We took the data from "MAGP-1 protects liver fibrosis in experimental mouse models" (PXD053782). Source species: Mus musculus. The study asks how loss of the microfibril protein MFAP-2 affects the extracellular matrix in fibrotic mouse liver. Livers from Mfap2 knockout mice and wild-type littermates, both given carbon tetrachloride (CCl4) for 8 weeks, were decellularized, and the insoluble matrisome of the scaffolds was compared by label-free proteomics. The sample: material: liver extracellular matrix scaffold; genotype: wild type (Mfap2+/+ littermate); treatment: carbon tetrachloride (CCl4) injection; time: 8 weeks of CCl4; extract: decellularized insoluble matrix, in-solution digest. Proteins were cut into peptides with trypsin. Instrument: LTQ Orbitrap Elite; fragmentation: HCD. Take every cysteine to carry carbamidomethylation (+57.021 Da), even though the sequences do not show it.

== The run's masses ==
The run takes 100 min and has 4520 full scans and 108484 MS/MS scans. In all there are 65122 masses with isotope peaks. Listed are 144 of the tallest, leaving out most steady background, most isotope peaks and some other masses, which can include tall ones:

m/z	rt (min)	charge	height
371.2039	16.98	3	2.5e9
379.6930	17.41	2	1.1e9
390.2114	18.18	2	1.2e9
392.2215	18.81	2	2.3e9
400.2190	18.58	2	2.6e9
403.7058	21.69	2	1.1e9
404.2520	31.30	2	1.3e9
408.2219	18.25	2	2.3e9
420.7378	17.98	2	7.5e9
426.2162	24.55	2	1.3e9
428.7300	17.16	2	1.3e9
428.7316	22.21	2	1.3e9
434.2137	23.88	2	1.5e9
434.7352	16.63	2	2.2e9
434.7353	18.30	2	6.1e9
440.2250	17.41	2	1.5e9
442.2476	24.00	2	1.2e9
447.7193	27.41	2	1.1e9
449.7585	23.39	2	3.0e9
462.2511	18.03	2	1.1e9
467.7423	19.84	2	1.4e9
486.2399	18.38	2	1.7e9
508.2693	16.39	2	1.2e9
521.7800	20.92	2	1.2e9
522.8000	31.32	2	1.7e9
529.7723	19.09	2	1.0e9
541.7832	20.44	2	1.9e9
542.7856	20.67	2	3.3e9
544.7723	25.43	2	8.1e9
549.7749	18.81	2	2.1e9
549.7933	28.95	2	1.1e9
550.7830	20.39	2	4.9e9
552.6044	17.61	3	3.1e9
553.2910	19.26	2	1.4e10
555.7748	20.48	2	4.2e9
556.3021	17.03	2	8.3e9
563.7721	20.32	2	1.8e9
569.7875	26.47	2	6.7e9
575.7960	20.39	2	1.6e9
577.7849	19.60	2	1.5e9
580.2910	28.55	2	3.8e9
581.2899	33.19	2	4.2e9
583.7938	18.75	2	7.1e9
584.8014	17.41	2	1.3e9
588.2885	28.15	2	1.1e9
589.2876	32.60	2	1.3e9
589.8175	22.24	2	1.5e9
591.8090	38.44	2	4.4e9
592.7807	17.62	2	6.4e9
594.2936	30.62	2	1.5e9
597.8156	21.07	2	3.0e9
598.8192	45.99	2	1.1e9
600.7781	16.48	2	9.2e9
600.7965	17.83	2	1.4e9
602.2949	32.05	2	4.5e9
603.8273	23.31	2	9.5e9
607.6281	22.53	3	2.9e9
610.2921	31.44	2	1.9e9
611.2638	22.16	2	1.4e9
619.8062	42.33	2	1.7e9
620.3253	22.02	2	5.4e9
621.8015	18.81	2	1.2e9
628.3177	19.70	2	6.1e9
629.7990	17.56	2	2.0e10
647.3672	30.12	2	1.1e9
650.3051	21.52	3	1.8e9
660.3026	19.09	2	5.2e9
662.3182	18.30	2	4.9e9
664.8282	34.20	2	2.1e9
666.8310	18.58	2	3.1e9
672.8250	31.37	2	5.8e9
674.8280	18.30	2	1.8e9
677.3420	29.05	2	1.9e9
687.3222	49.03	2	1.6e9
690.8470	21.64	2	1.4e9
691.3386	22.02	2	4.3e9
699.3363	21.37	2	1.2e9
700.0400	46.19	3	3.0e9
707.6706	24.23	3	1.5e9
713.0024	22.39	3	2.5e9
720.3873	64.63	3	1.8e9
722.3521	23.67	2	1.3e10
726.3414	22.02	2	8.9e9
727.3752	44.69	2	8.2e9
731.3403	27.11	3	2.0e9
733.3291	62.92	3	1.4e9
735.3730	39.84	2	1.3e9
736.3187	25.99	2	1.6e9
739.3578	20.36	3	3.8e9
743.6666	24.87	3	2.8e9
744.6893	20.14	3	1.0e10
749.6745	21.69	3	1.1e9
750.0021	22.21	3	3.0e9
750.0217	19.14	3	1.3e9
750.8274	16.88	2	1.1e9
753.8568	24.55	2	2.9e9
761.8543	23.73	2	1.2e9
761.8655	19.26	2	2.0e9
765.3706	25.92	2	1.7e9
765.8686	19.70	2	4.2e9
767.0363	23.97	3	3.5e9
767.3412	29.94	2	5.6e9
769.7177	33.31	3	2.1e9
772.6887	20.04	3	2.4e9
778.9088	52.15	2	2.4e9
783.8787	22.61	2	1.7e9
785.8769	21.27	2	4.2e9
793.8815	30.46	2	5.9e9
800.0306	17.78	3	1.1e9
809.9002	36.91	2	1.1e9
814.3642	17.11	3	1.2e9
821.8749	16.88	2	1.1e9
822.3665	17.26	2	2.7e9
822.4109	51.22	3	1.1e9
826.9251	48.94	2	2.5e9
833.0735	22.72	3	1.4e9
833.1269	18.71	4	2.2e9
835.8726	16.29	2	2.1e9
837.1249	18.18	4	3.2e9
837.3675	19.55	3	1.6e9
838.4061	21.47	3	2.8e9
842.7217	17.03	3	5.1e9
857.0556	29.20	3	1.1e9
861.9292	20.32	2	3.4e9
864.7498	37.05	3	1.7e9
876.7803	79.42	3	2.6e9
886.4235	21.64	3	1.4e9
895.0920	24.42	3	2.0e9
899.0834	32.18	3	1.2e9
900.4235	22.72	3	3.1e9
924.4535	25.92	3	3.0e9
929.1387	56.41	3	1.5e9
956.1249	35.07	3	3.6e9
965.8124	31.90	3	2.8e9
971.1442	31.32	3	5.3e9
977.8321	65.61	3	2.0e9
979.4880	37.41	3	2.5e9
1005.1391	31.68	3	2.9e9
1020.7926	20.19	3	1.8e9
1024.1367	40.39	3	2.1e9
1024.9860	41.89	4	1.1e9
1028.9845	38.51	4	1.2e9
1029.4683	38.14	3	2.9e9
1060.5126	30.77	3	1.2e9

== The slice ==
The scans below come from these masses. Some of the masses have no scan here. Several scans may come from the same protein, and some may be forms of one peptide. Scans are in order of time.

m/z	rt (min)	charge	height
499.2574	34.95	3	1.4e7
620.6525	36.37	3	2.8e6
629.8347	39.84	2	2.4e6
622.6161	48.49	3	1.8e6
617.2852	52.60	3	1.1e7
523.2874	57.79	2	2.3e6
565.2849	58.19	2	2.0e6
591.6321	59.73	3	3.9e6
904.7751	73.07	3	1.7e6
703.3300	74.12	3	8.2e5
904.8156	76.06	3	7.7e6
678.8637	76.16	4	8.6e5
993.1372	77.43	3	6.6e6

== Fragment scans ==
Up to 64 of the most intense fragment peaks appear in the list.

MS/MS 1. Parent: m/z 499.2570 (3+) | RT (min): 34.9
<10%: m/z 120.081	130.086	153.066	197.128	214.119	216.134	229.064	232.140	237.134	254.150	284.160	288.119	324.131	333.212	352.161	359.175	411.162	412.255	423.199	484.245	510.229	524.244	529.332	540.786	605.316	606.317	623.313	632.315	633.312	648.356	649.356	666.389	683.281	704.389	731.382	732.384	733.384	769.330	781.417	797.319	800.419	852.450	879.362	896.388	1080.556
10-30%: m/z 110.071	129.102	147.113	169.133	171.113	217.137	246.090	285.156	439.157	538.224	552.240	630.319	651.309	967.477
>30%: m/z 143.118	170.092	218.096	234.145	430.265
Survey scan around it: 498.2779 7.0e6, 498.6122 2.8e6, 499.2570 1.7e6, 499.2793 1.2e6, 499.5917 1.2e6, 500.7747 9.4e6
Putative peptide: AVNMLDADHVPVSK [secure]
Protein: Plakophilin-2 (Pkp2, Q9CQ73)
What each peak is: 147.113 -> y1, 234.145 -> y2, 333.212 -> y3, 430.265 -> y4, 529.332 -> y5, 666.389 -> y6, 781.417 -> y7, 852.450 -> y8, 967.477 -> y9, 484.245 -> y9^2, 1080.556 -> y10, 540.786 -> y10^2, 171.113 -> b2, 285.156 -> b3, 129.102 -> y1-18, 130.086 -> y1-17, 216.134 -> y2-18, 412.255 -> y4-18, 649.356 -> y6-17, 143.118 -> a2, 169.133 -> internal-VP-28, 197.128 -> internal-VP, 214.119 -> internal-VN, 218.096 -> internal-NM-28, 237.134 -> internal-HV, 246.090 -> internal-NM, 284.160 -> internal-PVS, 324.131 -> internal-ADH, 352.161 -> internal-DHV, 359.175 -> internal-NML, 423.199 -> internal-ADHV, 439.157 -> internal-DADH, 110.071 -> immonium H

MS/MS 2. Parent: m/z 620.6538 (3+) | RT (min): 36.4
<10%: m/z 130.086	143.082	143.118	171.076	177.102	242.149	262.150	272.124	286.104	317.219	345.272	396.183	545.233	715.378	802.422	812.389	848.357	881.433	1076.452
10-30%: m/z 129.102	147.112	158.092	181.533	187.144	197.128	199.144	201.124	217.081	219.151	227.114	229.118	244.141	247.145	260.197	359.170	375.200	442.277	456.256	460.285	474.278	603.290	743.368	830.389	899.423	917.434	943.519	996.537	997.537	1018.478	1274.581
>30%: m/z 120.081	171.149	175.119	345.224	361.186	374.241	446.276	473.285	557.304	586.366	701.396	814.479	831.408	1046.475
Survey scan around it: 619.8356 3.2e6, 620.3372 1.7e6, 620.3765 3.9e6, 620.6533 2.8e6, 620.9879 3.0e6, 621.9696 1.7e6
Putative peptide: VVSRN(deam)GESSELDLQGIR [secure]
Protein: Protein canopy homolog 2 (Cnpy2, Q9QXT0)
What each peak is: 175.119 -> y1, 345.224 -> y3, 473.285 -> y4, 586.366 -> y5, 701.396 -> y6, 814.479 -> y7, 943.519 -> y8, 831.408 -> y15^2, 199.144 -> b2, 442.277 -> b4, 557.304 -> b5, 743.368 -> b7, 917.434 -> b9, 1046.475 -> b10, 1274.581 -> b12, 158.092 -> y1-17, 456.256 -> y4-17, 812.389 -> b8-18, 899.423 -> b9-18, 171.149 -> a2, 715.378 -> a7, 1018.478 -> a10, 201.124 -> internal-LD-28, 217.081 -> internal-ES, 229.118 -> internal-LD, 242.149 -> internal-LQ, 244.141 -> internal-SR, 359.170 -> internal-SRN(deam)

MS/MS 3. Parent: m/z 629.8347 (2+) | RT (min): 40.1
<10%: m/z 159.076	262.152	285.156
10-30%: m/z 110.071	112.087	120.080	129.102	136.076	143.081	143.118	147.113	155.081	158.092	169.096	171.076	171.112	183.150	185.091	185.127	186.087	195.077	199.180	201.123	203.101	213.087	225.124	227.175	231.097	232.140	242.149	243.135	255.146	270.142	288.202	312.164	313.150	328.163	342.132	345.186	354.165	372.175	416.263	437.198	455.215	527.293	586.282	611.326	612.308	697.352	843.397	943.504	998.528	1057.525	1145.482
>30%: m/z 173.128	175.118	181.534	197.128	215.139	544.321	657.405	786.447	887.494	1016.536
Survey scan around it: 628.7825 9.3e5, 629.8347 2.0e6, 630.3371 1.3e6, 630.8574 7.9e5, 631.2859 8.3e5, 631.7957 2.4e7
Putative peptide: ELETEIQQLR [secure]
Protein: Protein diaphanous homolog 2 (Diaph2, O70566)
What each peak is: 175.118 -> y1, 288.202 -> y2, 416.263 -> y3, 544.321 -> y4, 657.405 -> y5, 786.447 -> y6, 887.494 -> y7, 1016.536 -> y8, 243.135 -> b2, 372.175 -> b3, 843.397 -> b7, 158.092 -> y1-17, 527.293 -> y4-17, 998.528 -> y8-18, 225.124 -> b2-18, 354.165 -> b3-18, 455.215 -> b4-18, 697.352 -> b6-18, 215.139 -> a2, 203.101 -> internal-ET-28, 213.087 -> internal-ET-18, 231.097 -> internal-ET, 242.149 -> internal-IQ, 112.087 -> immonium R-17

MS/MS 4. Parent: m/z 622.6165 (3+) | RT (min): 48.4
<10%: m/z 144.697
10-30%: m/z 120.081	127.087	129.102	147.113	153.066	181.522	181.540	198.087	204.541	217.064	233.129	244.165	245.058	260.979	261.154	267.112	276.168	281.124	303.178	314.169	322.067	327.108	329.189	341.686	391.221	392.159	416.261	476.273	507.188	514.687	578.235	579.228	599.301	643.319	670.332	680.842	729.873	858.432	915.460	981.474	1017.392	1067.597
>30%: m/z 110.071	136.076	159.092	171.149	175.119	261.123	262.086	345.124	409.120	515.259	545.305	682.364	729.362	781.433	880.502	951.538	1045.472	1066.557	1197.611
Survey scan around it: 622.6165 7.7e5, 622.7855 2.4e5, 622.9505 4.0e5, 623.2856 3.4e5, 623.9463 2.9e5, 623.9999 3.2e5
Putative peptide: M(ox)NM(ox)PYMDAVVHEIQR [secure]
Protein: Cytochrome P450 2E1 (Cyp2e1, Q05421)
What each peak is: 175.119 -> y1, 303.178 -> y2, 416.261 -> y3, 545.305 -> y4, 682.364 -> y5, 341.686 -> y5^2, 781.433 -> y6, 391.221 -> y6^2, 880.502 -> y7, 951.538 -> y8, 476.273 -> y8^2, 1066.557 -> y9, 1197.611 -> y10, 599.301 -> y10^2, 680.842 -> y11^2, 729.362 -> y12^2, 262.086 -> b2, 409.120 -> b3, 198.087 -> b2-64, 245.058 -> b2-17, 345.124 -> b3-64, 233.129 -> internal-PY-28, 261.123 -> internal-PY, 507.188 -> internal-PYMD, 110.071 -> immonium H, 136.076 -> immonium Y

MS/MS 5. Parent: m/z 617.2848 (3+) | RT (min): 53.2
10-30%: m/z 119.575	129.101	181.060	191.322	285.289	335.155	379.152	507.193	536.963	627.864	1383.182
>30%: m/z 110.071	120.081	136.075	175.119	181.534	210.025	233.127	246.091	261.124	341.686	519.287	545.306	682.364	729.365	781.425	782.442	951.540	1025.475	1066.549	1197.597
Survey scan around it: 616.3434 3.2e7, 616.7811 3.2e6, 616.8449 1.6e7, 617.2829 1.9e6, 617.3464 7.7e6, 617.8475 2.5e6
Against scan 4, this peptide measures about 16.00 Da lighter. Shared peaks include that scan's y4, y5, y5^2, y6, y8, y9, y10 and y12^2. Moved by the same mass: that scan's b2 to 246.091.
Putative peptide: MNM(ox)PYMDAVVHEIQR [secure]
Protein: Cytochrome P450 2E1 (Cyp2e1, Q05421)
What each peak is: 175.119 -> y1, 545.306 -> y4, 682.364 -> y5, 341.686 -> y5^2, 781.425 -> y6, 951.540 -> y8, 1066.549 -> y9, 1197.597 -> y10, 729.365 -> y12^2, 246.091 -> b2, 233.127 -> internal-PY-28, 261.124 -> internal-PY, 507.193 -> internal-PYMD, 110.071 -> immonium H, 136.075 -> immonium Y

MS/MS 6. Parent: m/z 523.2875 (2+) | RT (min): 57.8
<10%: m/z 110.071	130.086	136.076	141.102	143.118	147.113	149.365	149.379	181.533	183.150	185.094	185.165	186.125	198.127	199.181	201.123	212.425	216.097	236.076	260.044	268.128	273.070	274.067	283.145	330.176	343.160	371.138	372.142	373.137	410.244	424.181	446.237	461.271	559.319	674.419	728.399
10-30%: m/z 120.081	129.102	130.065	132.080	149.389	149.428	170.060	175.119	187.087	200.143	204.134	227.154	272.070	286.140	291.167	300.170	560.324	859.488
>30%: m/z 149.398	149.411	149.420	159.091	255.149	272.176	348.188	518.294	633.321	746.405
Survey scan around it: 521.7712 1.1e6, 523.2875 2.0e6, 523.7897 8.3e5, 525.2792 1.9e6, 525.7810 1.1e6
Putative peptide: WLLDGIGSGK [secure]
Protein: Palmdelphin (Palmd, Q9JHU2)
What each peak is: 147.113 -> y1, 204.134 -> y2, 291.167 -> y3, 348.188 -> y4, 461.271 -> y5, 518.294 -> y6, 633.321 -> y7, 746.405 -> y8, 859.488 -> y9, 300.170 -> b2, 129.102 -> y1-18, 130.086 -> y1-17, 186.125 -> y2-18, 330.176 -> y4-18, 728.399 -> y8-18, 272.176 -> a2, 286.140 -> internal-LDG, 343.160 -> internal-DGIG, 159.091 -> immonium W

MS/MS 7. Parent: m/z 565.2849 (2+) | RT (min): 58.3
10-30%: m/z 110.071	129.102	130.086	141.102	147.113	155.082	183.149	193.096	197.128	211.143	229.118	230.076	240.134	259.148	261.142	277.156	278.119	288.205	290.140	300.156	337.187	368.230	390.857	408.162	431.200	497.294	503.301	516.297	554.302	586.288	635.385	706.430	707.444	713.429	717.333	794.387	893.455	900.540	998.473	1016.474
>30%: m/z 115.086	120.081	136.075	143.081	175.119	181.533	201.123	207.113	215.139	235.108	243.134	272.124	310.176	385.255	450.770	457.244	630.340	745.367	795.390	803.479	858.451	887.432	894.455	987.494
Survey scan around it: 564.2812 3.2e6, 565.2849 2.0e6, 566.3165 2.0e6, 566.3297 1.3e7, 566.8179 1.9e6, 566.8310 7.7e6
Putative peptide: LEGLMEFYK [secure]
Protein: Apolipoprotein L 9b (Apol9b, Q8C7I4)
What each peak is: 147.113 -> y1, 310.176 -> y2, 457.244 -> y3, 586.288 -> y4, 717.333 -> y5, 887.432 -> y7, 1016.474 -> y8, 243.134 -> b2, 300.156 -> b3, 129.102 -> y1-18, 130.086 -> y1-17, 998.473 -> y8-18, 215.139 -> a2, 408.162 -> internal-MEF, 120.081 -> immonium F, 136.075 -> immonium Y

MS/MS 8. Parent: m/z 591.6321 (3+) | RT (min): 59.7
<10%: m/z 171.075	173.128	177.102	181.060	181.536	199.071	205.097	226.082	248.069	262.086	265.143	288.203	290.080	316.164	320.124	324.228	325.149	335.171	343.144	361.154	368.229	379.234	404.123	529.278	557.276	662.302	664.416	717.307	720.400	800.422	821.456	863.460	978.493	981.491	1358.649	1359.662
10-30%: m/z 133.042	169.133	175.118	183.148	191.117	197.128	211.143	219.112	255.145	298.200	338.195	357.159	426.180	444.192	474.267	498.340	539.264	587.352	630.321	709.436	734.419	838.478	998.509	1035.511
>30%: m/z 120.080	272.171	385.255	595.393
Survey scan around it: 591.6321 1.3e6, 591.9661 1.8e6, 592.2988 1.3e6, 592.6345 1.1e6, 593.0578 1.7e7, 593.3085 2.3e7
Putative peptide: FAPVCSICENPIIPR [secure]
Protein: Filamin-binding LIM protein 1 (Fblim1, Q71FD7)
What each peak is: 175.118 -> y1, 272.171 -> y2, 385.255 -> y3, 498.340 -> y4, 595.393 -> y5, 298.200 -> y5^2, 709.436 -> y6, 838.478 -> y7, 998.509 -> y8, 1358.649 -> y11, 219.112 -> b2, 316.164 -> b3, 662.302 -> b6, 255.145 -> y2-17, 368.229 -> y3-17, 821.456 -> y7-17, 191.117 -> a2, 169.133 -> internal-PV-28, 183.148 -> internal-PI-28, 197.128 -> internal-PV, 211.143 -> internal-PI, 248.069 -> internal-CS, 262.086 -> internal-CE-28, 290.080 -> internal-CE, 324.228 -> internal-PII, 343.144 -> internal-CSI-18, 357.159 -> internal-PVC, 361.154 -> internal-CSI, 404.123 -> internal-CEN, 444.192 -> internal-PVCS, 557.276 -> internal-PVCSI, 717.307 -> internal-PVCSIC, 120.080 -> immonium F, 133.042 -> immonium C(cam), 1359.662 -> y11+i

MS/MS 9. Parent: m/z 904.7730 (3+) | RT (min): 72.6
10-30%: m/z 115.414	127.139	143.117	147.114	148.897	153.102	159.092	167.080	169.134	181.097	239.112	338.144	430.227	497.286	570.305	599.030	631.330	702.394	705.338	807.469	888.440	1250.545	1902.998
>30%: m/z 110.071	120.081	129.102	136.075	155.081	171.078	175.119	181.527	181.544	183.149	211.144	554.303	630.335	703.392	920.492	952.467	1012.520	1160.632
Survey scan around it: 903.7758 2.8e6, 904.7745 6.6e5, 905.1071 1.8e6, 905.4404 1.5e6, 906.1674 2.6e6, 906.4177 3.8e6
Putative peptide: no confident match

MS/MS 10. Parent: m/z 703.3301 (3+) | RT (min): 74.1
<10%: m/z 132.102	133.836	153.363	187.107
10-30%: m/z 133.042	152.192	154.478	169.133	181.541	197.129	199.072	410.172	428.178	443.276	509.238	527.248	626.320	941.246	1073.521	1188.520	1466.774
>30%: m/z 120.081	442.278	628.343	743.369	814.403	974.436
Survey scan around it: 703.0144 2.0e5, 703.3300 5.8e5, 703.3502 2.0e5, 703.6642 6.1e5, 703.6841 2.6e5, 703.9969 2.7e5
Putative peptide: DTNPVVFFDVCADGEPLGR [secure]
Protein: E3 SUMO-protein ligase RanBP2 (Ranbp2, Q9ERU9)
What each peak is: 442.278 -> y4, 628.343 -> y6, 743.369 -> y7, 814.403 -> y8, 974.436 -> y9, 1188.520 -> y11, 428.178 -> b4, 527.248 -> b5, 626.320 -> b6, 199.072 -> b2-18, 410.172 -> b4-18, 509.238 -> b5-18, 169.133 -> internal-PV-28, 197.129 -> internal-PV, 120.081 -> immonium F, 133.042 -> immonium C(cam)

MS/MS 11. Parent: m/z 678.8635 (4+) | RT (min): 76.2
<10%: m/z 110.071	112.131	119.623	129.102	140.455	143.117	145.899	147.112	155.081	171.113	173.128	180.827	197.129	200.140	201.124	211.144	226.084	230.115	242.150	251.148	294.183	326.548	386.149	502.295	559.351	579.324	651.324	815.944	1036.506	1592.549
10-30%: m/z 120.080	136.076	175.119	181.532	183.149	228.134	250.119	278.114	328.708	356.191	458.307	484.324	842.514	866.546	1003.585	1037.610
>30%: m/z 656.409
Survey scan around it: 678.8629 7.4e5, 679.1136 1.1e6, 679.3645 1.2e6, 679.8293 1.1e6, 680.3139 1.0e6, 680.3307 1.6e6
Putative peptide: NYTQEASLGALQNLTAGGGPIPTLVAR [probable]
Protein: Plakophilin-2 (Pkp2, Q9CQ73)
What each peak is: 175.119 -> y1, 458.307 -> y4, 559.351 -> y5, 656.409 -> y6, 328.708 -> y6^2, 866.546 -> y8, 1037.610 -> y11, 278.114 -> b2, 250.119 -> a2, 143.117 -> internal-LG-28, 155.081 -> internal-GP, 171.113 -> internal-LG, 173.128 -> internal-SL-28, 183.149 -> internal-PI-28, 200.140 -> internal-NL-28, 201.124 -> internal-SL, 211.144 -> internal-PI, 228.134 -> internal-NL, 230.115 -> internal-TQ, 242.150 -> internal-LQ, 356.191 -> internal-LQN, 136.076 -> immonium Y

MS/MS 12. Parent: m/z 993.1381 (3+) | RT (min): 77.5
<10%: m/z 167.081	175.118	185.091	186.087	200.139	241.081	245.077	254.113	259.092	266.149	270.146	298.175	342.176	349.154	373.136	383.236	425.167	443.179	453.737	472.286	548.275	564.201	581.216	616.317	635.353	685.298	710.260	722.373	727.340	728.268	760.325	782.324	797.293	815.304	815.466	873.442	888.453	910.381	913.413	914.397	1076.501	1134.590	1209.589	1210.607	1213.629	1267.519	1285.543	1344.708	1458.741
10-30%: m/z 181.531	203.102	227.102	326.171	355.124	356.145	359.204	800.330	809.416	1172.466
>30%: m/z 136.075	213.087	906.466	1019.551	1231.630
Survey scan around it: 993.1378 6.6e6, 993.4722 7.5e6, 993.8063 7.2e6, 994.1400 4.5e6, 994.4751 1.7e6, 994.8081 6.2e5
Putative peptide: EENPEESIEDIYANIPDLPSSYIPSR [secure]
Protein: Palmdelphin (Palmd, Q9JHU2)
What each peak is: 175.118 -> y1, 359.204 -> y3, 472.286 -> y4, 635.353 -> y5, 722.373 -> y6, 809.416 -> y7, 906.466 -> y8, 453.737 -> y8^2, 1019.551 -> y9, 1134.590 -> y10, 1231.630 -> y11, 616.317 -> y11^2, 1344.708 -> y12, 1458.741 -> y13, 259.092 -> b2, 373.136 -> b3, 728.268 -> b6, 815.304 -> b7, 1172.466 -> b10, 1285.543 -> b11, 342.176 -> y3-17, 888.453 -> y8-18, 1213.629 -> y11-18, 241.081 -> b2-18, 355.124 -> b3-18, 581.216 -> b5-18, 710.260 -> b6-18, 797.293 -> b7-18, 910.381 -> b8-18, 1267.519 -> b11-18, 167.081 -> internal-PS-18, 185.091 -> internal-PS, 186.087 -> internal-AN, 213.087 -> internal-PD, 227.102 -> internal-PE, 245.077 -> internal-ED, 298.175 -> internal-LPS, 326.171 -> internal-IPD, 356.145 -> internal-PEE, 443.179 -> internal-PEES, 136.075 -> immonium Y

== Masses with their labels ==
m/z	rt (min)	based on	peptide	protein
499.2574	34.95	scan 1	AVNMLDADHVPVSK	Pkp2
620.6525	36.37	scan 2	VVSRN(deam)GESSELDLQGIR	Cnpy2
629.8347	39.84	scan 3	ELETEIQQLR	Diaph2
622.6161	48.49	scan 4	M(ox)NM(ox)PYMDAVVHEIQR	Cyp2e1
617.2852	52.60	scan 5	MNM(ox)PYMDAVVHEIQR	Cyp2e1
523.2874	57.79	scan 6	WLLDGIGSGK	Palmd
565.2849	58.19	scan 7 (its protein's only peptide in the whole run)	LEGLMEFYK	Apol9b (rests on one peptide)
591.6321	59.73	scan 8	FAPVCSICENPIIPR	Fblim1
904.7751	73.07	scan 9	not assigned	-
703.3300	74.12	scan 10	DTNPVVFFDVCADGEPLGR	Ranbp2
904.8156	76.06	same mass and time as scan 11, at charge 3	NYTQEASLGALQNLTAGGGPIPTLVAR	Pkp2
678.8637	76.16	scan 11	NYTQEASLGALQNLTAGGGPIPTLVAR	Pkp2
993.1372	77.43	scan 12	EENPEESIEDIYANIPDLPSSYIPSR	Palmd

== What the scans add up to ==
- Scans 1 and 11: 2 peptides of Plakophilin-2 (Pkp2, Q9CQ73). These scans cover residues 314-327 and 610-636 of its 795 residues.
- Scans 6 and 12: 2 peptides of Palmdelphin (Palmd, Q9JHU2). These scans cover residues 50-59 and 129-154 of its 551 residues.